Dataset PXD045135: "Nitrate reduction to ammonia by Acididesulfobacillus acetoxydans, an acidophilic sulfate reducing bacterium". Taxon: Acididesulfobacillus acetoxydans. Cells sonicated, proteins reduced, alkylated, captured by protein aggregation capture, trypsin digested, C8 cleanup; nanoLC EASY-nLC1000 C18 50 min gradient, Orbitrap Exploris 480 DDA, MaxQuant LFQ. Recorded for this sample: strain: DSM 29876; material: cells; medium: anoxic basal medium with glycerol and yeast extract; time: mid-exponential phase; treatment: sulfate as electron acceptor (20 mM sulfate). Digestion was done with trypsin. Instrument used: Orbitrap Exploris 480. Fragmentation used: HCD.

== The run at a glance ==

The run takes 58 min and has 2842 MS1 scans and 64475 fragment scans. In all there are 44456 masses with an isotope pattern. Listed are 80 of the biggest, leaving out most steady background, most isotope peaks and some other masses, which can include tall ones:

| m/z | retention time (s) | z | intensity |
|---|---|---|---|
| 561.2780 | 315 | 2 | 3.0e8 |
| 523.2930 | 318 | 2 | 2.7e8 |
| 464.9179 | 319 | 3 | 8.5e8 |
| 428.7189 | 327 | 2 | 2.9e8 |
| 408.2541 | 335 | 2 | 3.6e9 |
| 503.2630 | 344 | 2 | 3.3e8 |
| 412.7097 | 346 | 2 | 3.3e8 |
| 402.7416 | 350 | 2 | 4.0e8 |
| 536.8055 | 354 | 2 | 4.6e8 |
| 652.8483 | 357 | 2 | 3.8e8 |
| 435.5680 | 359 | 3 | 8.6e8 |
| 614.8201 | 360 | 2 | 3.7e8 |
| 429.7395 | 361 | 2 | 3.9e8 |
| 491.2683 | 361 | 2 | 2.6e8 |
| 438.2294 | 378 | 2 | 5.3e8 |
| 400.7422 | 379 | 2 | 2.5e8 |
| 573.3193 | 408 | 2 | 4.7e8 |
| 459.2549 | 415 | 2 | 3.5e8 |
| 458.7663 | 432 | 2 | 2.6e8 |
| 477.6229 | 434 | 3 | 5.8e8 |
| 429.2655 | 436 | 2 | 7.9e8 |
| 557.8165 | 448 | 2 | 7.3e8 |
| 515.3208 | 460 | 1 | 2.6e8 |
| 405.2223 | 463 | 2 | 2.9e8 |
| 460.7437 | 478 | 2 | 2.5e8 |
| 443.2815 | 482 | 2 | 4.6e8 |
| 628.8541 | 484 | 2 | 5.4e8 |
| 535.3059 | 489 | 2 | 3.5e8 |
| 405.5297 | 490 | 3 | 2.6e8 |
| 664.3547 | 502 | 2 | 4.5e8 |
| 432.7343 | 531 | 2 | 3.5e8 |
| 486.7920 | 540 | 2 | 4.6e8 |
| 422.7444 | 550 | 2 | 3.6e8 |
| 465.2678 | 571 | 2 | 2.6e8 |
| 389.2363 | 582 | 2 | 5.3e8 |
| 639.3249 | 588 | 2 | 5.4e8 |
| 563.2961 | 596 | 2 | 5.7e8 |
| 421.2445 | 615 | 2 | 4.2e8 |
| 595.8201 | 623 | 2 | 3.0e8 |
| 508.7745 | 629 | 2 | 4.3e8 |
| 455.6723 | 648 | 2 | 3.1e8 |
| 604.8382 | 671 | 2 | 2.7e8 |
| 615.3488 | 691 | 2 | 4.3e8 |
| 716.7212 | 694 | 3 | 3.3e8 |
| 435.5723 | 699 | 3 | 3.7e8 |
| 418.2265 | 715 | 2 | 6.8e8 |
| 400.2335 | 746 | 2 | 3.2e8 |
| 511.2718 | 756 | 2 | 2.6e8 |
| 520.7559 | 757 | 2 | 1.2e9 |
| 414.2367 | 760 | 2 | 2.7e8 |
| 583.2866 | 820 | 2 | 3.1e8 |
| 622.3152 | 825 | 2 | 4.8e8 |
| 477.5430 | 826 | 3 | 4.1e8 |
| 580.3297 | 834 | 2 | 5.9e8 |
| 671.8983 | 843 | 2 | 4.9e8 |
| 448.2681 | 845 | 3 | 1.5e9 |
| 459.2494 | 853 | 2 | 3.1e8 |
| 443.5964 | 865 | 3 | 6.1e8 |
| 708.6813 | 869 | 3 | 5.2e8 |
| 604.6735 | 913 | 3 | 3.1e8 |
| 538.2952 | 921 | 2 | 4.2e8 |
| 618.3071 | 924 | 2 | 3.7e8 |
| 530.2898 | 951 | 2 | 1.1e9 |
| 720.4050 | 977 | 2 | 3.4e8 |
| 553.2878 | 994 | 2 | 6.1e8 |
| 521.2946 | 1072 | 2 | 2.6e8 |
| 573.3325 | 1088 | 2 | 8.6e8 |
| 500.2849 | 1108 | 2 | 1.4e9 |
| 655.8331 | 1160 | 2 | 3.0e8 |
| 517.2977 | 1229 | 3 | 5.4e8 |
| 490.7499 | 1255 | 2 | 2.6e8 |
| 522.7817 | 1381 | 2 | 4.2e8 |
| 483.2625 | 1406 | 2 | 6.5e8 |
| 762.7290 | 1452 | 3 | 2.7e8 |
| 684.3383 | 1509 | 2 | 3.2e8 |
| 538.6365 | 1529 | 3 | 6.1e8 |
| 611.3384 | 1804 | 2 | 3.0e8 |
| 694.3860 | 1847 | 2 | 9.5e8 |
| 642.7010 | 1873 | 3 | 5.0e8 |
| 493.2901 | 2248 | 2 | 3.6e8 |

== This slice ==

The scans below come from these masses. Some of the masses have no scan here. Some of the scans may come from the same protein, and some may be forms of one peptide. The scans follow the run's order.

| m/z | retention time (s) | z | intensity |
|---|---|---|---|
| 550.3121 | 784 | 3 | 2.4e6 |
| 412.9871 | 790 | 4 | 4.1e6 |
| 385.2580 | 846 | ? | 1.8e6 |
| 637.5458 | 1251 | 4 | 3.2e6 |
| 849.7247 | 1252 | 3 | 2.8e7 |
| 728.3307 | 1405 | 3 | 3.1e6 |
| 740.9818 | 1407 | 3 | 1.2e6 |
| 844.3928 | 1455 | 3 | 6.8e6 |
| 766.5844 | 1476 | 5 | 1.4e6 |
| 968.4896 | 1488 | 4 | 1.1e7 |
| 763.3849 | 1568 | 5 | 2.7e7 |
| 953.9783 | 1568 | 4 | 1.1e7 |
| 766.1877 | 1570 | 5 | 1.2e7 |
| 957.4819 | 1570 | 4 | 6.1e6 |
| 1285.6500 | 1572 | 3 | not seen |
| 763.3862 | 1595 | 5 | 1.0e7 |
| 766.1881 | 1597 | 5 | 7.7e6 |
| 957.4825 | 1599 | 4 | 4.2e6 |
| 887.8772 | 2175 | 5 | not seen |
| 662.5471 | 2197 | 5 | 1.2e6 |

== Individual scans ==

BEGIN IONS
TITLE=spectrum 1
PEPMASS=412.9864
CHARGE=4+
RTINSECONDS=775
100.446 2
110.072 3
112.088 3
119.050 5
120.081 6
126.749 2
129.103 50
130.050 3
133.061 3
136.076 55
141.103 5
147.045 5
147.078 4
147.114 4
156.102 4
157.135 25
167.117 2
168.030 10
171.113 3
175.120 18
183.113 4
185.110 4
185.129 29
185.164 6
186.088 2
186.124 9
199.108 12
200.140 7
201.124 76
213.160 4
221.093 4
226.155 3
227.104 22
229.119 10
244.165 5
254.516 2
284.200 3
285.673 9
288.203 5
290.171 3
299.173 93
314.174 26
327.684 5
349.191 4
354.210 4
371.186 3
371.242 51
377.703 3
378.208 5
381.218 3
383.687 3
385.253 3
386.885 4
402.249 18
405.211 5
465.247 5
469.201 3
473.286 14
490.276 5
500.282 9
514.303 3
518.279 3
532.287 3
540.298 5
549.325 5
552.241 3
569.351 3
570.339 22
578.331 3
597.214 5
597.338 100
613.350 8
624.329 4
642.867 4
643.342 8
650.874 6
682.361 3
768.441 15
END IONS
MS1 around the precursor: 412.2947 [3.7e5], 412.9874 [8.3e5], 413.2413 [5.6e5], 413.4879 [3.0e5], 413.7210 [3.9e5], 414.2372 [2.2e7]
Match: YGKYGLAKPTPANLR - very high, 99%
Assigned peaks:
* 299.173 = int ANL
* 136.076 = immonium Y
* 570.339 = y(5)
* 175.120 = y(1)
* 402.249 = y(3)
* 768.441 = y(7)
* 473.286 = y(4)
* 285.673 = y(5)^2+
* 650.874 = y(12)^2+
* 540.298 = b(10)^2+
* 327.684 = y(6)-17^2+
* 288.203 = y(2)
* 349.191 = b(3)
* 221.093 = b(2)
* 682.361 = b(6)
* 552.241 = b(5)-17
* 569.351 = y(11)^2+
* 112.088 = immonium R-17

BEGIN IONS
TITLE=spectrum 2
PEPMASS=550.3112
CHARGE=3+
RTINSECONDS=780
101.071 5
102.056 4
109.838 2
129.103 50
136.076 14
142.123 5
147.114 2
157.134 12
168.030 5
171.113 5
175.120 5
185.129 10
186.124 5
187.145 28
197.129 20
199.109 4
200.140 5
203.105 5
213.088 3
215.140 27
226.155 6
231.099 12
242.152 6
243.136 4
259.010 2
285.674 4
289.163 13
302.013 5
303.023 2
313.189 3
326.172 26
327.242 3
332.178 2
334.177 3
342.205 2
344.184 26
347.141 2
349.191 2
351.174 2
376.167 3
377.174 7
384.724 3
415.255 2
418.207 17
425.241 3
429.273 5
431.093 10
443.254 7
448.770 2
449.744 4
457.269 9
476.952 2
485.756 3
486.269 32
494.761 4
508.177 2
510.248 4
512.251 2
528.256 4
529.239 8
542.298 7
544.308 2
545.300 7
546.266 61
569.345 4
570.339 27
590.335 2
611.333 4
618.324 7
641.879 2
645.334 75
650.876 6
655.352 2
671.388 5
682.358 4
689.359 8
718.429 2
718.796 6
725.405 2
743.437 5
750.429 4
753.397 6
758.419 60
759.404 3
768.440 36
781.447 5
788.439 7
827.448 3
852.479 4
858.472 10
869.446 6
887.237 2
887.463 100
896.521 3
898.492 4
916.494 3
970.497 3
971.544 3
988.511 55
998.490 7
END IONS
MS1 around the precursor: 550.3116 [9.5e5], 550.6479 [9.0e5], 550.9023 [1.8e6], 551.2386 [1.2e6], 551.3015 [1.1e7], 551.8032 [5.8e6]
Same neutral mass as scan 1, in a different charge state and at about the same time. Shared peaks include that scan's b(3), b(6), y(1), y(5), y(5)^2+, y(7), y(11)^2+ and y(12)^2+.
Match: YGKYGLAKPTPANLR - high, 90%
Assigned peaks:
* 768.440 = y(7)
* 570.339 = y(5)
* 136.076 = immonium Y
* 753.397 = b(7)
* 650.876 = y(12)^2+
* 743.437 = y(14)^2+
* 671.388 = y(6)
* 175.120 = y(1)
* 569.345 = y(11)^2+
* 285.674 = y(5)^2+
* 750.429 = y(7)-18
* 682.358 = b(6)
* 384.724 = y(7)^2+
* 512.251 = b(4)
* 349.191 = b(3)
* 641.879 = y(12)-18^2+
* 544.308 = prec-18^3+
* 448.770 = y(8)^2+
* 725.405 = a(7)
* 476.952 = y(13)^3+
Another precursor seems to contribute: ITELVQEGGR, 2+, precursor 551.30. Ions: b(2) 215.140, y(3) 289.163, b(3) 344.184, y(4) 418.207, b(4) 457.269, y(5) 546.266, y(6) 645.334, y(7) 758.419, y(8) 887.463, y(9) 988.511

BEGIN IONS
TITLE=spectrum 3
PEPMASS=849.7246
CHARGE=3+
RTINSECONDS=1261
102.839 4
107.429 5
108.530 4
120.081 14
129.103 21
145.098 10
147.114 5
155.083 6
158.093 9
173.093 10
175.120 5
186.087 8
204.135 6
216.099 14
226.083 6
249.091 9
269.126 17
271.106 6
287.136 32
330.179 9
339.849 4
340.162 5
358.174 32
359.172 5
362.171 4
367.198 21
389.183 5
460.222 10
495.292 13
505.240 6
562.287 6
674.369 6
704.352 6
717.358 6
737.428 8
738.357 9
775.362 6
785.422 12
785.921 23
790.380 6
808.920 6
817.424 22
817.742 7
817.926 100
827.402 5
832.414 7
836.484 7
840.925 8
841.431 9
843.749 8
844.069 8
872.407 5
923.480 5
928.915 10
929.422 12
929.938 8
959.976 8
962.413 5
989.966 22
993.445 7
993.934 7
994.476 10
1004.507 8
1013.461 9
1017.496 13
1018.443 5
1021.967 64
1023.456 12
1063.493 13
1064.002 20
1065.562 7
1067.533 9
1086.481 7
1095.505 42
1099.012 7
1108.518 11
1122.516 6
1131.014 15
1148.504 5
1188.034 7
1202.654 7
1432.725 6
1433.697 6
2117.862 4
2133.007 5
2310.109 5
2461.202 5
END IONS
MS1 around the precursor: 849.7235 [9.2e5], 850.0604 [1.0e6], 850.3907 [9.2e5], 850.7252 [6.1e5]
Match: ATNAFGENYM[Oxidation]ETHNDVLEKYGK - very high, 99%
Assigned peaks:
* 1021.967 = y(17)^2+
* 1095.505 = y(18)^2+
* 287.136 = b(3)
* 358.174 = b(4)
* 989.966 = y(17)-64^2+
* 129.103 = y(1)-18
* 367.198 = y(3)
* 1064.002 = y(18)-64^2+ M+1
* 269.126 = b(3)-18
* 1131.014 = y(19)^2+
* 120.081 = immonium F
* 1063.493 = y(18)-64^2+
* 495.292 = y(4)
* 929.422 = y(15)^2+ M+1
* 173.093 = b(2)
* 145.098 = a(2)
* 928.915 = y(15)^2+
* 330.179 = a(4)
* 1013.461 = y(17)-17^2+
* 737.428 = y(6)
* 1065.562 = y(9)
* 1086.481 = y(18)-18^2+
* 993.445 = y(16)^2+
* 1099.012 = y(19)-64^2+
* 1188.034 = y(20)^2+
* 836.484 = y(7)
* 155.083 = b(2)-18
* 1122.516 = y(19)-17^2+
* 790.380 = y(13)^2+
* 505.240 = b(5)
* 1432.725 = y(12)
* 204.135 = y(2)
* 340.162 = b(4)-18
* 962.413 = b(17)^2+
* 147.114 = y(1)

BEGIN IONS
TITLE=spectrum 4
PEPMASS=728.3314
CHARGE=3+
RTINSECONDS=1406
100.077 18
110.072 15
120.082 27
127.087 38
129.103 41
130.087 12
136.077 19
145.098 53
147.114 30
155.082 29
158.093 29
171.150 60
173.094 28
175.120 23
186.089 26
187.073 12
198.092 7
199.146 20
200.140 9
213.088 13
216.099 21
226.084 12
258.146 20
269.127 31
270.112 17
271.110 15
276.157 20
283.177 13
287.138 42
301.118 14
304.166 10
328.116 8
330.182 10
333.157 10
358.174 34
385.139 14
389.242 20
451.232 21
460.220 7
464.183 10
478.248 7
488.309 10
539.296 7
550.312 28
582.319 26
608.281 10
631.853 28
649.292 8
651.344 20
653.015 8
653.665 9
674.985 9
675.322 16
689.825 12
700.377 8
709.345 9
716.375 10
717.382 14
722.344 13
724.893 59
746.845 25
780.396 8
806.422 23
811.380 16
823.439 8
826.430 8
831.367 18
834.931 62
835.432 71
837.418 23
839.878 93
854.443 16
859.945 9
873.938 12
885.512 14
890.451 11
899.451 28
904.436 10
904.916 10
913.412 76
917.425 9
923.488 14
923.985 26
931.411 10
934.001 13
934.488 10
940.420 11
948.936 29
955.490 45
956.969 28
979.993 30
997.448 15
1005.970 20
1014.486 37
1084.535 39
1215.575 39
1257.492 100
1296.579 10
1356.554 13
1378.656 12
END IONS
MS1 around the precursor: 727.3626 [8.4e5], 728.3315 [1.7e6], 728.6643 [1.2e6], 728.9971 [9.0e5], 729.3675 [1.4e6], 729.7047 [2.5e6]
Compared with scan 3, the neutral mass is about 364.18 Da lighter. Recurring here: scan 3's b(2), b(3), b(4) and y(1). Moved by the same mass, divided by the ion's charge: that scan's y(17)^2+ to 839.878 (y(14)^2+ here), y(18)^2+ to 913.412 (y(15)^2+ here), y(19)^2+ to 948.936 (y(16)^2+ here).
Match: ATNAFGENYMETHNDVLEK - very high, 99%
Assigned peaks:
* 839.878 = y(14)^2+
* 913.412 = y(15)^2+
* 145.098 = a(2)
* 955.490 = y(8)
* 287.138 = b(3)
* 129.103 = y(1)-18
* 1084.535 = y(9)
* 1215.575 = y(10)
* 358.174 = b(4)
* 269.127 = b(3)-18
* 147.114 = y(1)
* 948.936 = y(16)^2+
* 155.082 = b(2)-18
* 158.093 = int NA-28
* 173.094 = b(2)
* 120.082 = immonium F
* 186.089 = int NA
* 746.845 = y(12)^2+
* 837.418 = y(7)-17
* 216.099 = int TN
* 389.242 = y(3)
* 258.146 = y(2)-18
* 276.157 = y(2)
* 136.077 = immonium Y
* 831.367 = y(14)-17^2+
* 270.112 = b(3)-17
* 854.443 = y(7)
* 110.072 = immonium H
* 997.448 = y(17)-17^2+
* 717.382 = y(6)
* 301.118 = int GEN
* 187.073 = int GE
* 689.825 = y(11)^2+
* 130.087 = y(1)-17
* 940.420 = y(16)-17^2+
* 333.157 = int NAF
* 464.183 = int GENY
* 488.309 = y(4)
* 330.182 = a(4)
* 478.248 = y(8)^2+

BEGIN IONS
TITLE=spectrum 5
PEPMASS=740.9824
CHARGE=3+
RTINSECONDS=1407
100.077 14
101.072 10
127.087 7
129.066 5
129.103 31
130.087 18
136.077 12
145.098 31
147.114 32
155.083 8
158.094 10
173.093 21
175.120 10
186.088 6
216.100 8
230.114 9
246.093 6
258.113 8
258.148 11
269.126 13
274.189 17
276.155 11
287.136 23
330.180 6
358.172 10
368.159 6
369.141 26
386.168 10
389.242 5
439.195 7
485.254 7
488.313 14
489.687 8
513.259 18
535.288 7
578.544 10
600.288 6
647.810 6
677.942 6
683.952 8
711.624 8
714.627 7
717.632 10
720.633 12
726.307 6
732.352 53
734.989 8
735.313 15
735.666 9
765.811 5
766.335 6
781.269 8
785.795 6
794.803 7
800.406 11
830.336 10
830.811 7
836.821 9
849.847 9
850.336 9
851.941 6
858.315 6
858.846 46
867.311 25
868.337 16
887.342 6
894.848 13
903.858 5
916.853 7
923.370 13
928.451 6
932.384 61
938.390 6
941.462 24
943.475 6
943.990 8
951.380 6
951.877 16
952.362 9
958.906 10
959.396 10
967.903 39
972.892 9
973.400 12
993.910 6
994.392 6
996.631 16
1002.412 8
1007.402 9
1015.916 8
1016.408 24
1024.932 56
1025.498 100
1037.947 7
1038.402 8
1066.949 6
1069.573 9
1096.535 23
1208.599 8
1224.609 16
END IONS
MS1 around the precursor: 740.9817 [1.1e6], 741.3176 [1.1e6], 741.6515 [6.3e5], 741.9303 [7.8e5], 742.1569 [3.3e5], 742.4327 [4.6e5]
Against scan 4, the neutral mass is about 37.95 Da heavier. Shared peaks include that scan's b(2), b(3), b(4), y(1), y(2), y(3) and y(4). Moved by the same mass, divided by the ion's charge: scan 4's y(12)^2+ to 765.811, y(14)^2+ to 858.846, y(15)^2+ to 932.384, y(16)^2+ to 967.903.
Match: ATNAFGENYMETHNDVLEK plus a calcium ion in place of two protons (+37.947 Da), site not determined - high, 90%
Assigned peaks:
* 932.384 = y(15)^2+
* 1024.932 = y(17)^2+
* 858.846 = y(14)^2+
* 967.903 = y(16)^2+
* 147.114 = y(1)
* 145.098 = a(2)
* 129.103 = y(1)-18
* 867.311 = b(15)^2+
* 1016.408 = y(17)-17^2+
* 287.136 = b(3)
* 173.093 = b(2)
* 130.087 = y(1)-17
* 735.313 = prec-17^3+
* 488.313 = y(4)
* 923.370 = y(15)-18^2+
* 269.126 = b(3)-18
* 973.400 = b(17)^2+
* 136.077 = immonium Y
* 258.148 = y(2)-18
* 276.155 = y(2)
* 958.906 = y(16)-18^2+
* 830.336 = y(13)^2+
* 158.094 = int NA-28
* 358.172 = b(4)
* 959.396 = y(16)-17^2+
* 850.336 = y(14)-17^2+
* 849.847 = y(14)-18^2+
* 1015.916 = y(17)-18^2+
* 216.100 = int TN
* 155.083 = b(2)-18
* 734.989 = prec-18^3+
* 916.853 = b(16)^2+
* 858.315 = b(15)-18^2+
* 330.180 = a(4)
* 186.088 = int NA
* 1066.949 = y(18)-17^2+
* 951.380 = b(9)-17
* 389.242 = y(3)
* 765.811 = y(12)^2+

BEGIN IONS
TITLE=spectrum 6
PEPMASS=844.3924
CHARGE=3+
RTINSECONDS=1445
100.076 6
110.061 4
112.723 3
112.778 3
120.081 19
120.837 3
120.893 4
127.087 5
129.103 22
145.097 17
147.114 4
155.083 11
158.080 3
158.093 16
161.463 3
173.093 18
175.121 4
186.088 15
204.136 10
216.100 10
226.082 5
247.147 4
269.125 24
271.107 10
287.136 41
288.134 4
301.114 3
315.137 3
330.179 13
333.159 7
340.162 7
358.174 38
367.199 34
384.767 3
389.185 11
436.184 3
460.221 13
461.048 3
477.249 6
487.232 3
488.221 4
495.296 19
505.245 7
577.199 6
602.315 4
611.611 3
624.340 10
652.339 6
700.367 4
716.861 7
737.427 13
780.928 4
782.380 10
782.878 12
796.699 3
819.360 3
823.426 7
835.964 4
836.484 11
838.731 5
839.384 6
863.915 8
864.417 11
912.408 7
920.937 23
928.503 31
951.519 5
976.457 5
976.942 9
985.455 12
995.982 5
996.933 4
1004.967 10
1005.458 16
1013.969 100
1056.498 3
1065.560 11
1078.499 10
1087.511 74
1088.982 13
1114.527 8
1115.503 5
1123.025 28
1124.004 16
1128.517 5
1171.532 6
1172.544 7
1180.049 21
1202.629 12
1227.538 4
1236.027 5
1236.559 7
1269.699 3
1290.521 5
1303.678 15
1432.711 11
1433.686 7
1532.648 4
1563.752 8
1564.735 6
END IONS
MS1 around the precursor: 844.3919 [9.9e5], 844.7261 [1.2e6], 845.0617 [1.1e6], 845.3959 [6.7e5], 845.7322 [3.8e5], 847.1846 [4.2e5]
Against scan 3, this peptide measures about 16.00 Da lighter. The peaks in common include that scan's y(1), y(2), y(3), y(4), y(6), y(7), y(9) and y(12). Shifted by that mass, divided by the ion's charge: scan 3's y(13)^2+ to 782.380, y(15)^2+ to 920.937, y(16)^2+ to 985.455, y(17)^2+ to 1013.969, y(18)^2+ to 1087.511.
Match: ATNAFGENYMETHNDVLEKYGK - very high, 99%
Assigned peaks:
* 1013.969 = y(17)^2+
* 1087.511 = y(18)^2+
* 287.136 = b(3)
* 358.174 = b(4)
* 367.199 = y(3)
* 1123.025 = y(19)^2+
* 269.125 = b(3)-18
* 920.937 = y(15)^2+
* 129.103 = y(1)-18
* 1180.049 = y(20)^2+
* 120.081 = immonium F
* 495.296 = y(4)
* 173.093 = b(2)
* 145.097 = a(2)
* 158.093 = int NA-28
* 1005.458 = y(17)-17^2+
* 186.088 = int NA
* 1303.678 = y(11)
* 330.179 = a(4)
* 737.427 = y(6)
* 985.455 = y(16)^2+
* 1202.629 = y(10)
* 782.878 = y(13)^2+ M+1
* 1065.560 = y(9)
* 1432.711 = y(12)
* 155.083 = b(2)-18
* 836.484 = y(7)
* 864.417 = y(14)^2+ M+1
* 216.100 = int TN
* 782.380 = y(13)^2+
* 624.340 = y(5)
* 1004.967 = y(17)-18^2+
* 1078.499 = y(18)-18^2+
* 204.136 = y(2)
* 976.942 = y(16)-17^2+
* 863.915 = y(14)^2+
* 1563.752 = y(13)
* 340.162 = b(4)-18
* 716.861 = y(12)^2+
* 505.245 = b(5)
* 333.159 = int NAF
* 1171.532 = y(20)-17^2+
* 477.249 = a(5)
* 652.339 = y(11)^2+
* 951.519 = y(8)
* 976.457 = y(16)-18^2+
* 488.221 = b(5)-17
* 147.114 = y(1)
* 487.232 = b(5)-18
* 301.114 = int GEN

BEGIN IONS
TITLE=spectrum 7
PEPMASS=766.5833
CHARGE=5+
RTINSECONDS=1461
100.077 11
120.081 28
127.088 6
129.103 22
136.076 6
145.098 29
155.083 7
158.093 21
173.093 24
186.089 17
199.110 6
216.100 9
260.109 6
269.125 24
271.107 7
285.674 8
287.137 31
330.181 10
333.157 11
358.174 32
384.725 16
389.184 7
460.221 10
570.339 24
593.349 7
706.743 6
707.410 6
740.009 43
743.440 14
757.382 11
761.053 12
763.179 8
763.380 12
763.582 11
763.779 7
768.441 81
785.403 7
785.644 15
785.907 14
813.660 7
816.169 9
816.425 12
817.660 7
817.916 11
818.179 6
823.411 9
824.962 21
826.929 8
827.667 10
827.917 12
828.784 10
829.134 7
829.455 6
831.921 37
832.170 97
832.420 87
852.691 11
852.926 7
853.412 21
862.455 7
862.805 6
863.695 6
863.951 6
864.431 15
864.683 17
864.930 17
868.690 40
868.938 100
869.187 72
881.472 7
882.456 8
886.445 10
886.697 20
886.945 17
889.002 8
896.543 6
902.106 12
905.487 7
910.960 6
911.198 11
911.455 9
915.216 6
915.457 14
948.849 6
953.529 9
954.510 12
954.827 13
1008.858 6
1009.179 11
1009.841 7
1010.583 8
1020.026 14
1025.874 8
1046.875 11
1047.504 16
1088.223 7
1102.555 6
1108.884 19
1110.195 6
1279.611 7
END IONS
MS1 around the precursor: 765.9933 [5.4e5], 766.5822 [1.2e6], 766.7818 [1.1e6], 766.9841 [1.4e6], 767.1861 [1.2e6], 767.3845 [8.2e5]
Compared with scan 3, the neutral mass is about 1281.73 Da heavier. Recurring here: scan 3's b(2), b(3) and b(4).
Match: ATNAFGENYM[Oxidation]ETHNDVLEKYGKYGLAKPTPANLR - very high, 99%
Assigned peaks:
* 768.441 = y(7)
* 358.174 = b(4)
* 287.137 = b(3)
* 145.098 = a(2)
* 120.081 = immonium F
* 570.339 = y(5)
* 269.125 = b(3)-18
* 173.093 = b(2)
* 158.093 = y(1)-17
* 824.962 = y(15)^2+
* 1108.884 = y(29)^3+
* 384.725 = y(7)^2+
* 743.440 = y(14)^2+
* 954.510 = y(25)^3+
* 763.380 = prec-17^5+ M+1
* 763.582 = prec-17^5+ M+2
* 333.157 = int NAF
* 1046.875 = y(27)^3+
* 828.784 = y(22)^3+
* 330.181 = a(4)
* 953.529 = y(17)^2+
* 285.674 = y(5)^2+
* 889.002 = y(16)^2+
* 763.179 = prec-17^5+
* 862.455 = y(23)^3+
* 763.779 = prec-17^5+ M+3
* 155.083 = b(2)-18
* 905.487 = y(24)^3+
* 136.076 = immonium Y
* 706.743 = y(19)^3+
* 1008.858 = y(26)^3+
* 896.543 = y(8)

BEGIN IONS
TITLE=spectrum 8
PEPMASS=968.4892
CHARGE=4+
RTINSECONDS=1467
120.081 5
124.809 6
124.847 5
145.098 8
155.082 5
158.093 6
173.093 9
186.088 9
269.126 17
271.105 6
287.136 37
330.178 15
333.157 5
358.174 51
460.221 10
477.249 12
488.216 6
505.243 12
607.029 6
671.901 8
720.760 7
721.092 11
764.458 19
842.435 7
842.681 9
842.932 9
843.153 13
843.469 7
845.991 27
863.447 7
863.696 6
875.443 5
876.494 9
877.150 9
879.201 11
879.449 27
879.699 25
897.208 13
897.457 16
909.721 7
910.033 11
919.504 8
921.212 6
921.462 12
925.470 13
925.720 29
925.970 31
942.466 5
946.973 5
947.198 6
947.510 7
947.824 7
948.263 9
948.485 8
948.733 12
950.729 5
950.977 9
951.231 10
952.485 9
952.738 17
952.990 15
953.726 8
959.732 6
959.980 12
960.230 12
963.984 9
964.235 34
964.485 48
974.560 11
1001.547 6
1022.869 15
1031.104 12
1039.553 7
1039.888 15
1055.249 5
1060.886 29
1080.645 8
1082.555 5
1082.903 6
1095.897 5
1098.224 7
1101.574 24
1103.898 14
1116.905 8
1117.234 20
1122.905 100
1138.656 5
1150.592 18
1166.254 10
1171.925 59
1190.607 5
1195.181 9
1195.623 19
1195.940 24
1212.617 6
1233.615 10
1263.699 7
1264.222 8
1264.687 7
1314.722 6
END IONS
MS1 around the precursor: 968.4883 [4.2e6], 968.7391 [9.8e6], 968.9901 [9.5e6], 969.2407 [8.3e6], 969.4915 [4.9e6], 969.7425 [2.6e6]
Match: ATNAFGENYM[Oxidation]ETHNDVLEKYGK[Acetyl]YGLAKPTPANLR - very low, 15%; ATNAFGENYM[Oxidation]ETHNDVLEKYGKYGLAK[Acetyl]PTPANLR - very low, 15%; something else - moderate, 70%
Assigned peaks, taking the likeliest candidate:
* 1122.905 = y(29)^3+
* 1171.925 = y(30)^3+
* 358.174 = b(4)
* 964.485 = prec-17^4+ M+1
* 287.136 = b(3)
* 964.235 = prec-17^4+
* 1060.886 = y(27)^3+
* 845.991 = y(15)^2+
* 1195.623 = y(31)^3+
* 764.458 = y(14)^2+
* 952.738 = prec-64^4+ M+1
* 269.126 = b(3)-18
* 1022.869 = y(26)^3+
* 952.990 = prec-64^4+ M+2
* 330.178 = a(4)
* 1103.898 = y(28)^3+
* 1031.104 = y(18)^2+
* 477.249 = a(5)
* 505.243 = b(5)
* 721.092 = y(19)^3+ M+1
* 910.033 = y(16)^2+
* 974.560 = y(17)^2+
* 951.231 = y(33)^4+ M+2
* 1233.615 = y(32)^3+
* 963.984 = prec-18^4+
* 173.093 = b(2)
* 952.485 = prec-64^4+
* 1195.181 = y(21)^2+
* 950.977 = y(33)^4+ M+1
* 876.494 = y(23)^3+
* 145.098 = a(2)
* 919.504 = y(24)^3+
* 1080.645 = y(10)
* 720.760 = y(19)^3+
* 1263.699 = y(22)^2+
* 488.216 = b(5)-17
* 158.093 = y(1)-17
* 607.029 = y(16)^3+
* 333.157 = int NAF
* 120.081 = immonium F
* 155.082 = b(2)-18
* 950.729 = y(33)^4+

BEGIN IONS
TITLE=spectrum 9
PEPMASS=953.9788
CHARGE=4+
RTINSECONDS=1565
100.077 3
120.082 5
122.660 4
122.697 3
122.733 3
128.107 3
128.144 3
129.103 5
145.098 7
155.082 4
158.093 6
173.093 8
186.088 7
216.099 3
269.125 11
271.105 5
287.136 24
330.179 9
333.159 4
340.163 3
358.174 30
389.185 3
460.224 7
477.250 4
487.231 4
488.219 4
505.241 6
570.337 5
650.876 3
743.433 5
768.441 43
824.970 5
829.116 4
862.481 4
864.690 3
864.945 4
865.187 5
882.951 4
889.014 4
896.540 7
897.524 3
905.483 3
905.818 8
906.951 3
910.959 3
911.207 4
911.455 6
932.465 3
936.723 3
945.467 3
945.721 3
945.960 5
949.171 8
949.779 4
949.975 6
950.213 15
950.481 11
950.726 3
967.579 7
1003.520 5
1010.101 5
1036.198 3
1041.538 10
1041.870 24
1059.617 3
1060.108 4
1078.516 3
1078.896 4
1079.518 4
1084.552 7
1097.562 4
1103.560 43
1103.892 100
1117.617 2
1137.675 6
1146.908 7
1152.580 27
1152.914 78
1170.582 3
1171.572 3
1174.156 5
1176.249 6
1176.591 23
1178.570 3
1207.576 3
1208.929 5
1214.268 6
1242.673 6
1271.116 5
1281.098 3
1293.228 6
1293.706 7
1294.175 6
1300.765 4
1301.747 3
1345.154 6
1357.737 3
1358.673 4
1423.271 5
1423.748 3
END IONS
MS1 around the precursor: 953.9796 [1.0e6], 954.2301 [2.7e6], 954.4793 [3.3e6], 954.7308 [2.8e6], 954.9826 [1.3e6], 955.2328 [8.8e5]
Compared with scan 7, the neutral mass is about 15.99 Da lighter. Shared peaks include that scan's b(4), y(5), y(7), y(8), y(14)^2+, y(15)^2+, y(16)^2+ and y(24)^3+. Moved by the same mass, divided by the ion's charge: scan 7's y(25)^3+ to 949.171, y(26)^3+ to 1003.520, y(27)^3+ to 1041.538, y(29)^3+ to 1103.560.
Match: ATNAFGENYMETHNDVLEKYGKYGLAKPTPANLR - very high, 99%
Assigned peaks:
* 1103.892 = y(29)^3+ M+1
* 1152.914 = y(30)^3+ M+1
* 768.441 = y(7)
* 1103.560 = y(29)^3+
* 358.174 = b(4)
* 1152.580 = y(30)^3+
* 287.136 = b(3)
* 1041.870 = y(27)^3+ M+1
* 1176.591 = y(31)^3+ M+1
* 269.125 = b(3)-18
* 1041.538 = y(27)^3+
* 330.179 = a(4)
* 173.093 = b(2)
* 905.818 = y(24)^3+ M+1
* 949.171 = y(25)^3+
* 145.098 = a(2)
* 186.088 = int NA
* 896.540 = y(8)
* 1084.552 = y(28)^3+
* 967.579 = y(9)
* 505.241 = b(5)
* 1242.673 = y(22)^2+
* 158.093 = y(1)-17
* 1176.249 = y(31)^3+
* 1293.228 = y(23)^2+
* 1214.268 = y(32)^3+
* 1137.675 = y(11)
* 911.455 = y(32)^4+ M+2
* 824.970 = y(15)^2+
* 1003.520 = y(26)^3+
* 570.337 = y(5)
* 743.433 = y(14)^2+
* 120.082 = immonium F
* 1174.156 = y(21)^2+
* 1423.271 = y(25)^2+
* 862.481 = y(23)^3+
* 889.014 = y(16)^2+
* 477.250 = a(5)
* 155.082 = b(2)-18
* 1300.765 = y(12)
* 487.231 = b(5)-18
* 911.207 = y(32)^4+ M+1
* 333.159 = int NAF
* 488.219 = b(5)-17
* 216.099 = int TN
* 1357.737 = y(24)^2+
* 340.163 = b(4)-18
* 1059.617 = y(19)^2+
* 650.876 = y(12)^2+
* 910.959 = y(32)^4+
* 905.483 = y(24)^3+

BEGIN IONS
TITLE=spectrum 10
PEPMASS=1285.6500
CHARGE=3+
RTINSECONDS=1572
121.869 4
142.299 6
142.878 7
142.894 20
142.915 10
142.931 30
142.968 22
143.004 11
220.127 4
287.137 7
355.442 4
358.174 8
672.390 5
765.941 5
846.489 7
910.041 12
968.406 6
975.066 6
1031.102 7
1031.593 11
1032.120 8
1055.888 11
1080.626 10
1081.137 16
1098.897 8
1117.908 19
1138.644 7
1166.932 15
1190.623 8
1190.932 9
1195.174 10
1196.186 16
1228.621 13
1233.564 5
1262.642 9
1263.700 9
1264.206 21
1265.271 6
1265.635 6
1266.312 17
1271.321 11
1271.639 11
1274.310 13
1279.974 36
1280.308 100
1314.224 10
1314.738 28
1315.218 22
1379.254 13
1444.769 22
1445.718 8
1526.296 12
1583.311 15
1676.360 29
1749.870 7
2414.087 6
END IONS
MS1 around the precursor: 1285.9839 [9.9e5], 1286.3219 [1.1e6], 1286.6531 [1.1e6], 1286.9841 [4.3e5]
Match: ATNAFGENYMETHNDVLEK[Acetyl]YGKYGLAKPTPANLR - very low, 30%; ATNAFGENYMETHNDVLEKYGK[Acetyl]YGLAKPTPANLR - very low, 25%; ATNAFGENYMETHNDVLEKYGKYGLAK[Acetyl]PTPANLR - very low, 5%; something else - low, 40%
Assigned peaks, taking the likeliest candidate:
* 1280.308 = prec-17^3+ M+1
* 1279.974 = prec-17^3+
* 1264.206 = y(22)^2+ M+1
* 1081.137 = y(19)^2+ M+1
* 910.041 = y(16)^2+
* 1314.224 = y(23)^2+
* 1080.626 = y(19)^2+
* 1195.174 = y(21)^2+
* 1263.700 = y(22)^2+
* 358.174 = b(4)
* 1031.102 = y(18)^2+
* 287.137 = b(3)
* 968.406 = b(9)

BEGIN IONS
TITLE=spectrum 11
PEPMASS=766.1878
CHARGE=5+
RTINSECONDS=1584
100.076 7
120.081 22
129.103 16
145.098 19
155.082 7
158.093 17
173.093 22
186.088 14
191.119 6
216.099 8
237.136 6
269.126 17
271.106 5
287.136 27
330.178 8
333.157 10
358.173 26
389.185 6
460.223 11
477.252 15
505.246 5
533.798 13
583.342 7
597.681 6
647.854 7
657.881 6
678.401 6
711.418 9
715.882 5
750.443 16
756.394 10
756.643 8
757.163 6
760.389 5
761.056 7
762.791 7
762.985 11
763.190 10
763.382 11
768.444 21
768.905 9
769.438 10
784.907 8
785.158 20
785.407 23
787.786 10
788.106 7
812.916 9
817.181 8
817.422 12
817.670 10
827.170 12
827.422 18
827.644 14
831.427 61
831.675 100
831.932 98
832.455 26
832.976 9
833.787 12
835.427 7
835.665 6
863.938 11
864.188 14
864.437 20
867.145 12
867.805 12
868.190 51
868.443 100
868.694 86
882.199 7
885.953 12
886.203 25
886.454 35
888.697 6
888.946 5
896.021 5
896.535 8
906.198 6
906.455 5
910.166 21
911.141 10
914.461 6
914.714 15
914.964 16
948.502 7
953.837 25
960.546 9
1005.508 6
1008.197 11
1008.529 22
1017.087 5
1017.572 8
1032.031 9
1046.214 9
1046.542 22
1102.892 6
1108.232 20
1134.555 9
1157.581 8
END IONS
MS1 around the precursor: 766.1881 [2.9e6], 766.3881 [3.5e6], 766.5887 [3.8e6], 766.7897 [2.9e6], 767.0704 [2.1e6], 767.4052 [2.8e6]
Match: ATNAFGENYMETHNDVLEKYGK[Methyl]YGLAKPTPANLR - very low, 20%; ATNAFGENYMETHNDVLEKYGKYGLAK[Methyl]PTPANLR - very low, 10%; something else - moderate, 70%
Assigned peaks, taking the likeliest candidate:
* 287.136 = b(3)
* 358.173 = b(4)
* 953.837 = y(25)^3+
* 120.081 = immonium F
* 173.093 = b(2)
* 1008.529 = y(26)^3+ M+1
* 1046.542 = y(27)^3+ M+1
* 910.166 = y(24)^3+
* 768.444 = y(7)
* 1108.232 = y(29)^3+
* 145.098 = a(2)
* 158.093 = y(1)-17
* 269.126 = b(3)-18
* 750.443 = y(14)^2+
* 477.252 = a(5)
* 867.145 = y(23)^3+
* 762.985 = prec-17^5+ M+1
* 1008.197 = y(26)^3+
* 763.190 = prec-17^5+ M+2
* 333.157 = int NAF
* 787.786 = y(21)^3+
* 1046.214 = y(27)^3+
* 711.418 = y(19)^3+
* 960.546 = y(17)^2+
* 896.535 = y(8)
* 330.178 = a(4)
* 155.082 = b(2)-18
* 762.791 = prec-17^5+
* 678.401 = y(18)^3+
* 597.681 = y(16)^3+
* 896.021 = y(16)^2+
* 505.246 = b(5)
* 1017.087 = y(18)^2+

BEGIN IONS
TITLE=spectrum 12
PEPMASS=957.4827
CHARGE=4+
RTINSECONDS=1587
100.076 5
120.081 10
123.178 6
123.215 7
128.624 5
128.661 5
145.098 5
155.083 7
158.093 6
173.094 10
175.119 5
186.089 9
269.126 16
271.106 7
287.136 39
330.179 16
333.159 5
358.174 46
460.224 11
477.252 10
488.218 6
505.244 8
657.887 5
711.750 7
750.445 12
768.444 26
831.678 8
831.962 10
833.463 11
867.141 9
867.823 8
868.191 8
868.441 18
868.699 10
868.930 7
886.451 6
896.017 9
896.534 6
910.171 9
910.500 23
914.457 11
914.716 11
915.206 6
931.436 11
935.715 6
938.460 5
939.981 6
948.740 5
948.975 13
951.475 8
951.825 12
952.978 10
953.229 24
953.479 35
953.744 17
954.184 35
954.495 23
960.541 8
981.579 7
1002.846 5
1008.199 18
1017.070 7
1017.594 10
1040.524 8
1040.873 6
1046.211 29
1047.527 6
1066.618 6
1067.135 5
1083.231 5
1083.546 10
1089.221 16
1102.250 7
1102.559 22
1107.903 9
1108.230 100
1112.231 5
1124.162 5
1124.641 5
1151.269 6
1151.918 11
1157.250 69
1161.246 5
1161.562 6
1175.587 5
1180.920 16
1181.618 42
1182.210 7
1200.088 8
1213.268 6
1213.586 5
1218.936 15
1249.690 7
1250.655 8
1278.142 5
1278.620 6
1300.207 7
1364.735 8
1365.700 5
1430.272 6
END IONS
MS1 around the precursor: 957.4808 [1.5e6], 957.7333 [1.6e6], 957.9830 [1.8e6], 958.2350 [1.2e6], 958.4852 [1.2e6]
Match: ATNAFGENYMETHNDVLEKYGKYGLAK[Methyl]PTPANLR - low, 45%; ATNAFGENYMETHNDVLEKYGK[Methyl]YGLAKPTPANLR - very low, 20%; something else - very low, 35%
Assigned peaks, taking the likeliest candidate:
* 1108.230 = y(29)^3+
* 1157.250 = y(30)^3+
* 358.174 = b(4)
* 287.136 = b(3)
* 953.479 = prec-17^4+ M+1
* 1046.211 = y(27)^3+
* 768.444 = y(7)
* 953.229 = prec-17^4+
* 910.500 = y(24)^3+ M+1
* 1008.199 = y(26)^3+
* 1089.221 = y(28)^3+
* 269.126 = b(3)-18
* 330.179 = a(4)
* 1180.920 = y(31)^3+
* 1218.936 = y(32)^3+
* 750.445 = y(14)^2+
* 833.463 = y(22)^3+
* 914.457 = y(32)^4+
* 914.716 = y(32)^4+ M+1
* 831.962 = y(15)^2+
* 477.252 = a(5)
* 120.081 = immonium F
* 173.094 = b(2)
* 952.978 = prec-18^4+
* 186.089 = int NA
* 910.171 = y(24)^3+
* 896.017 = y(16)^2+
* 867.141 = y(23)^3+
* 505.244 = b(5)
* 960.541 = y(17)^2+
* 1364.735 = y(24)^2+
* 155.083 = b(2)-18
* 1300.207 = y(23)^2+
* 1017.070 = y(18)^2+
* 1249.690 = y(22)^2+
* 981.579 = y(9)
* 1066.618 = y(19)^2+
* 1430.272 = y(25)^2+
* 488.218 = b(5)-17
* 158.093 = y(1)-17
* 333.159 = int NAF
* 145.098 = a(2)
* 657.887 = y(12)^2+
* 175.119 = y(1)

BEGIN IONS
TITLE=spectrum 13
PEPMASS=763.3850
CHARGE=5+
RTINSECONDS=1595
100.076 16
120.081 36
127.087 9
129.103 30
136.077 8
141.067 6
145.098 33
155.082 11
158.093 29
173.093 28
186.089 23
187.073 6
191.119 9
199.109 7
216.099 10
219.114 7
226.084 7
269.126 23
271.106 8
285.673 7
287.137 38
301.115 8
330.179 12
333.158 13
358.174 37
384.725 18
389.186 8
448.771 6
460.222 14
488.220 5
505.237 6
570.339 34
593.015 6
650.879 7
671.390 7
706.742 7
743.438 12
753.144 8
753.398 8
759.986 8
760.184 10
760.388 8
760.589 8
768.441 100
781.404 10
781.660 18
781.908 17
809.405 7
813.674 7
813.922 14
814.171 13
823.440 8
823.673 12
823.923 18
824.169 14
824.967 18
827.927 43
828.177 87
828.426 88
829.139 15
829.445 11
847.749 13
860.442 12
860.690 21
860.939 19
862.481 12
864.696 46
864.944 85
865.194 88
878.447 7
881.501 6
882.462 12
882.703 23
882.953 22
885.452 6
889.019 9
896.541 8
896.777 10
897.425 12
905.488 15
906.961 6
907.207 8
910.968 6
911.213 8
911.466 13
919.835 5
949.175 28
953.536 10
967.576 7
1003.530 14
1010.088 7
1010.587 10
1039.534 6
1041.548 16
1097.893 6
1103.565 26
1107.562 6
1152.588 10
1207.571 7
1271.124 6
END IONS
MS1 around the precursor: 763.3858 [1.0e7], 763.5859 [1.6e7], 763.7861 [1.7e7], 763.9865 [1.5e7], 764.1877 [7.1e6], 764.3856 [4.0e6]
The same neutral mass as scan 9, at another charge. Shared peaks include that scan's y(16)^2+, y(23)^3+, y(24)^3+, y(25)^3+, y(26)^3+, y(27)^3+, y(29)^3+ and y(30)^3+.
Match: ATNAFGENYMETHNDVLEKYGKYGLAKPTPANLR - very high, 99%
Assigned peaks:
* 768.441 = y(7)
* 287.137 = b(3)
* 358.174 = b(4)
* 120.081 = immonium F
* 570.339 = y(5)
* 145.098 = a(2)
* 158.093 = y(1)-17
* 173.093 = b(2)
* 949.175 = y(25)^3+
* 1103.565 = y(29)^3+
* 269.126 = b(3)-18
* 824.967 = y(15)^2+
* 384.725 = y(7)^2+
* 1041.548 = y(27)^3+
* 905.488 = y(24)^3+
* 1003.530 = y(26)^3+
* 333.158 = int NAF
* 330.179 = a(4)
* 743.438 = y(14)^2+
* 862.481 = y(23)^3+
* 155.082 = b(2)-18
* 1152.588 = y(30)^3+
* 760.184 = prec-17^5+ M+1
* 953.536 = y(17)^2+
* 1010.587 = y(18)^2+ M+1
* 889.019 = y(16)^2+
* 759.986 = prec-17^5+
* 760.589 = prec-17^5+ M+3
* 301.115 = int GEN
* 760.388 = prec-17^5+ M+2
* 896.541 = y(8)
* 136.077 = immonium Y
* 285.673 = y(5)^2+
* 650.879 = y(12)^2+
* 1010.088 = y(18)^2+
* 671.390 = y(6)
* 706.742 = y(19)^3+
* 967.576 = y(9)
* 448.771 = y(8)^2+
* 593.015 = y(16)^3+
* 505.237 = b(5)
* 488.220 = b(5)-17

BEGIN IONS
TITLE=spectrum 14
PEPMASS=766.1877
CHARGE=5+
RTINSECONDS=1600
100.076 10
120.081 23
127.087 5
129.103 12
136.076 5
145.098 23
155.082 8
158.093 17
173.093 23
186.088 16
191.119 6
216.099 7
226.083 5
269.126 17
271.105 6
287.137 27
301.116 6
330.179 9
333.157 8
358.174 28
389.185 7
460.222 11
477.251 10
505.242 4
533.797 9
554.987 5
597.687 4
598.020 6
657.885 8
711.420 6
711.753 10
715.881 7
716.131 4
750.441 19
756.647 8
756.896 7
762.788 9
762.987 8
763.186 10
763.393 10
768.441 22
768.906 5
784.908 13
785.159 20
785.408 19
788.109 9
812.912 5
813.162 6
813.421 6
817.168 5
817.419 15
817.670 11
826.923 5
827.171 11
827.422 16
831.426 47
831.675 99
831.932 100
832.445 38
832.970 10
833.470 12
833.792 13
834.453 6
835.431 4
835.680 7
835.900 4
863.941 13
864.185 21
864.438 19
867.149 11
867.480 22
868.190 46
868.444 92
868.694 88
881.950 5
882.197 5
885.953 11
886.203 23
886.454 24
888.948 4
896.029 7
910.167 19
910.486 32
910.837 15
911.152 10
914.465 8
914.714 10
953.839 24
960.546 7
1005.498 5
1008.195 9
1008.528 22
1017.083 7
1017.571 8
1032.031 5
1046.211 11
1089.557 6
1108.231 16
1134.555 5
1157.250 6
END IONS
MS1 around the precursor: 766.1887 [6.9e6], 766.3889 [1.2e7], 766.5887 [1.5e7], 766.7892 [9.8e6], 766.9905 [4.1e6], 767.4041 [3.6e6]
Relative to scan 13, this peptide measures about 14.01 Da heavier. The peaks in common include scan 13's b(2), b(3), b(4), b(5) and y(7). Shifted by that mass, divided by the ion's charge: that scan's y(12)^2+ to 657.885, y(14)^2+ to 750.441, y(16)^2+ to 896.029, y(16)^3+ to 597.687, y(17)^2+ to 960.546.
Match: ATNAFGENYMETHNDVLEKYGKYGLAK[Methyl]PTPANLR - moderate, 75%; ATNAFGENYMETHNDVLEKYGK[Methyl]YGLAKPTPANLR - very low, 5%; something else - very low, 20%
Assigned peaks, taking the likeliest candidate:
* 358.174 = b(4)
* 287.137 = b(3)
* 953.839 = y(25)^3+
* 120.081 = immonium F
* 145.098 = a(2)
* 173.093 = b(2)
* 867.480 = y(23)^3+ M+1
* 768.441 = y(7)
* 1008.528 = y(26)^3+ M+1
* 910.167 = y(24)^3+
* 750.441 = y(14)^2+
* 269.126 = b(3)-18
* 158.093 = y(1)-17
* 1108.231 = y(29)^3+
* 833.470 = y(22)^3+
* 867.149 = y(23)^3+
* 1046.211 = y(27)^3+
* 477.251 = a(5)
* 763.186 = prec-17^5+ M+2
* 711.753 = y(19)^3+ M+1
* 763.393 = prec-17^5+ M+3
* 1008.195 = y(26)^3+
* 762.788 = prec-17^5+
* 330.179 = a(4)
* 333.157 = int NAF
* 657.885 = y(12)^2+
* 762.987 = prec-17^5+ M+1
* 155.082 = b(2)-18
* 960.546 = y(17)^2+
* 1017.083 = y(18)^2+
* 896.029 = y(16)^2+
* 1157.250 = y(30)^3+
* 598.020 = y(16)^3+ M+1
* 711.420 = y(19)^3+
* 301.116 = int GEN
* 136.076 = immonium Y
* 554.987 = y(15)^3+
* 505.242 = b(5)
* 597.687 = y(16)^3+

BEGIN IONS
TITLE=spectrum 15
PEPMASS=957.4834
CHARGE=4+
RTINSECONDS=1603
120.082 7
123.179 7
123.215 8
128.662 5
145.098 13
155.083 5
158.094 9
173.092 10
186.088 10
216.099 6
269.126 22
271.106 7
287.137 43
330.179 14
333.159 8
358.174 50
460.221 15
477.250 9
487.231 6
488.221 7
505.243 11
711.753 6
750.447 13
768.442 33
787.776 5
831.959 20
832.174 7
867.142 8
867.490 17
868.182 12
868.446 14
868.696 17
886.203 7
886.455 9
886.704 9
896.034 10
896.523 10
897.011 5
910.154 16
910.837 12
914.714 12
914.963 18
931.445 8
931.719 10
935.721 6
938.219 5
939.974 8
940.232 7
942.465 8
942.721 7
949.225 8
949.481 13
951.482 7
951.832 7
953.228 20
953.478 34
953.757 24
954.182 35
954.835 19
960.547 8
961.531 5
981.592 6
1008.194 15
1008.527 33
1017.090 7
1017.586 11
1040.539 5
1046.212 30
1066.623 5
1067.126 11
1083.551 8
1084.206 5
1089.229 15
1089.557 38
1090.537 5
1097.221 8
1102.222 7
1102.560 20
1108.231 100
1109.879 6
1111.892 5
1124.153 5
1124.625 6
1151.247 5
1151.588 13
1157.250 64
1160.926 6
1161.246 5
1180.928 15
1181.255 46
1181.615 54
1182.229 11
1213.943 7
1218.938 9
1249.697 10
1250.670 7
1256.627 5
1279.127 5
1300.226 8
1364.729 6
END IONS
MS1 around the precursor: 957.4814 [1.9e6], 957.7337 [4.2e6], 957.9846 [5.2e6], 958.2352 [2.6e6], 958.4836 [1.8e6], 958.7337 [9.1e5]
Relative to scan 13, this peptide measures about 14.02 Da heavier. Recurring here: that scan's b(2), b(3), b(4), b(5) and y(7). Shifted by that mass, divided by the ion's charge: that scan's y(9) to 981.592, y(14)^2+ to 750.447, y(16)^2+ to 896.034, y(17)^2+ to 960.547, y(18)^2+ to 1017.090.
Match: ATNAFGENYMETHNDVLEKYGKYGLAK[Methyl]PTPANLR - moderate, 70%; ATNAFGENYMETHNDVLEKYGK[Methyl]YGLAKPTPANLR - very low, 15%; something else - very low, 15%
Assigned peaks, taking the likeliest candidate:
* 1108.231 = y(29)^3+
* 1157.250 = y(30)^3+
* 358.174 = b(4)
* 1181.255 = y(31)^3+ M+1
* 287.137 = b(3)
* 1089.557 = y(28)^3+ M+1
* 953.478 = prec-17^4+ M+1
* 768.442 = y(7)
* 1008.527 = y(26)^3+ M+1
* 1046.212 = y(27)^3+
* 269.126 = b(3)-18
* 953.228 = prec-17^4+
* 910.154 = y(24)^3+
* 1008.194 = y(26)^3+
* 1089.229 = y(28)^3+
* 1180.928 = y(31)^3+
* 330.179 = a(4)
* 750.447 = y(14)^2+
* 145.098 = a(2)
* 505.243 = b(5)
* 1067.126 = y(19)^2+ M+1
* 1017.586 = y(18)^2+ M+1
* 896.034 = y(16)^2+
* 186.088 = int NA
* 173.092 = b(2)
* 1249.697 = y(22)^2+
* 477.250 = a(5)
* 1218.938 = y(32)^3+
* 158.094 = y(1)-17
* 1300.226 = y(23)^2+
* 867.142 = y(23)^3+
* 960.547 = y(17)^2+
* 333.159 = int NAF
* 1017.090 = y(18)^2+
* 120.082 = immonium F
* 488.221 = b(5)-17
* 1364.729 = y(24)^2+
* 981.592 = y(9)
* 216.099 = int TN
* 487.231 = b(5)-18
* 1066.623 = y(19)^2+
* 155.083 = b(2)-18
* 1124.153 = y(20)^2+
* 787.776 = y(21)^3+

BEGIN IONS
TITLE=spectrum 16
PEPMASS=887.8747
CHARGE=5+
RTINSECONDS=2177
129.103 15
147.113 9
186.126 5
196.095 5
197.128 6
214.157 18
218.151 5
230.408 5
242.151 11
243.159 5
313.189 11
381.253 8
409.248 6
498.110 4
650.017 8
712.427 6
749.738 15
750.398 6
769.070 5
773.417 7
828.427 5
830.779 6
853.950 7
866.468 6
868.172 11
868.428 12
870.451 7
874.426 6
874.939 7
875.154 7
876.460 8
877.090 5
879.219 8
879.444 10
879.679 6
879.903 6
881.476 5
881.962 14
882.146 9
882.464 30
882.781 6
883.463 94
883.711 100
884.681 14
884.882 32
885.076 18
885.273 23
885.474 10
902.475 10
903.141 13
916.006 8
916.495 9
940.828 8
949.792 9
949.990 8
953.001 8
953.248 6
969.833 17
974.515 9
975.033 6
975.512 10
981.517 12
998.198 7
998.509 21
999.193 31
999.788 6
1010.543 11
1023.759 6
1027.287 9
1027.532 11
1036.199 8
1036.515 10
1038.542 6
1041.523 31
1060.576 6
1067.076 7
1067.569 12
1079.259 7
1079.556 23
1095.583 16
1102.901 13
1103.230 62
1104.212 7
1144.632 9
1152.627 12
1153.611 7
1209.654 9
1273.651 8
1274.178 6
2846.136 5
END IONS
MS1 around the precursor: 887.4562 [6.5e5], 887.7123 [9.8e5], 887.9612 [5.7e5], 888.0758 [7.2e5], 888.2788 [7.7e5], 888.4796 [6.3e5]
Match: YGLAK[Acetyl]PTPANLRNYQTMLDLNAGKGPVYMRTEEAIANLAK - low, 45%; [Acetyl]-YGLAKPTPANLRNYQTMLDLNAGKGPVYMRTEEAIANLAK - very low, 15%; something else - low, 40%
Assigned peaks, taking the likeliest candidate:
* 129.103 = y(1)-18
* 881.962 = y(16)^2+
* 1067.569 = y(20)^2+ M+1
* 981.517 = b(17)^2+
* 974.515 = y(18)^2+
* 147.113 = y(1)
* 650.017 = y(18)^3+
* 773.417 = b(7)
* 1067.076 = y(20)^2+
* 1038.542 = b(10)-17
* 218.151 = y(2)

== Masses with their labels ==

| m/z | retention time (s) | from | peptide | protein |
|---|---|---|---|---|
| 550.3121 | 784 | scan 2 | YGKYGLAKPTPANLR | Adenylyl-sulfate reductase (A0A8S0XAH9) |
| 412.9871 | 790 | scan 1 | YGKYGLAKPTPANLR | Adenylyl-sulfate reductase (A0A8S0XAH9) |
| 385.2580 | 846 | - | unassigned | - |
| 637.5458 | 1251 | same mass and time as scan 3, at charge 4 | ATNAFGENYM[Oxidation]ETHNDVLEKYGK | Adenylyl-sulfate reductase (A0A8S0XAH9) |
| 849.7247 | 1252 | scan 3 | ATNAFGENYM[Oxidation]ETHNDVLEKYGK | Adenylyl-sulfate reductase (A0A8S0XAH9) |
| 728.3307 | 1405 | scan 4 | ATNAFGENYMETHNDVLEK | Adenylyl-sulfate reductase (A0A8S0XAH9) |
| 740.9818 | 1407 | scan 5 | ATNAFGENYMETHNDVLEK and a calcium ion in place of two protons (+37.947 Da), position not fixed by the fragments | Adenylyl-sulfate reductase (A0A8S0XAH9) |
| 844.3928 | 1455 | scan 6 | ATNAFGENYMETHNDVLEKYGK | Adenylyl-sulfate reductase (A0A8S0XAH9) |
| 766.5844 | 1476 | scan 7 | ATNAFGENYM[Oxidation]ETHNDVLEKYGKYGLAKPTPANLR | Adenylyl-sulfate reductase (A0A8S0XAH9) |
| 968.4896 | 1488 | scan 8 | ATNAFGENYM[Oxidation]ETHNDVLEKYGK[Acetyl]YGLAKPTPANLR (only a guess) | Adenylyl-sulfate reductase (A0A8S0XAH9), if the peptide is right |
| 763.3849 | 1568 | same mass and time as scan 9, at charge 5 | ATNAFGENYMETHNDVLEKYGKYGLAKPTPANLR | Adenylyl-sulfate reductase (A0A8S0XAH9) |
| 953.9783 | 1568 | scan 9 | ATNAFGENYMETHNDVLEKYGKYGLAKPTPANLR | Adenylyl-sulfate reductase (A0A8S0XAH9) |
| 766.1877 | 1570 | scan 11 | ATNAFGENYMETHNDVLEKYGK[Methyl]YGLAKPTPANLR (only a guess) | Adenylyl-sulfate reductase (A0A8S0XAH9), if the peptide is right |
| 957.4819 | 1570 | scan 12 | ATNAFGENYMETHNDVLEKYGKYGLAK[Methyl]PTPANLR (only a guess) | Adenylyl-sulfate reductase (A0A8S0XAH9), if the peptide is right |
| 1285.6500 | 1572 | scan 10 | ATNAFGENYMETHNDVLEK[Acetyl]YGKYGLAKPTPANLR (only a guess) | Adenylyl-sulfate reductase (A0A8S0XAH9), if the peptide is right |
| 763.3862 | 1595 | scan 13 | ATNAFGENYMETHNDVLEKYGKYGLAKPTPANLR | Adenylyl-sulfate reductase (A0A8S0XAH9) |
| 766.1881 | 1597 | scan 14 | ATNAFGENYMETHNDVLEKYGKYGLAK[Methyl]PTPANLR (uncertain) | Adenylyl-sulfate reductase (A0A8S0XAH9), if the peptide is right |
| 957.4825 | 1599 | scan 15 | ATNAFGENYMETHNDVLEKYGKYGLAK[Methyl]PTPANLR (uncertain) | Adenylyl-sulfate reductase (A0A8S0XAH9), if the peptide is right |
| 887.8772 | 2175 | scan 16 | YGLAK[Acetyl]PTPANLRNYQTMLDLNAGKGPVYMRTEEAIANLAK (only a guess) | Adenylyl-sulfate reductase (A0A8S0XAH9), if the peptide is right |
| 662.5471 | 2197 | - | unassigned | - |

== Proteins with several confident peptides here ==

- Scans 1, 2, 3, 4, 5, 6, 7, 9 and 13: 4 peptides of Adenylyl-sulfate reductase (DEACI_0465, A0A8S0XAH9). These scans cover residues 267-300 of its 629 residues. Scans 8, 10, 11, 12, 14, 15 and 16 may belong here too.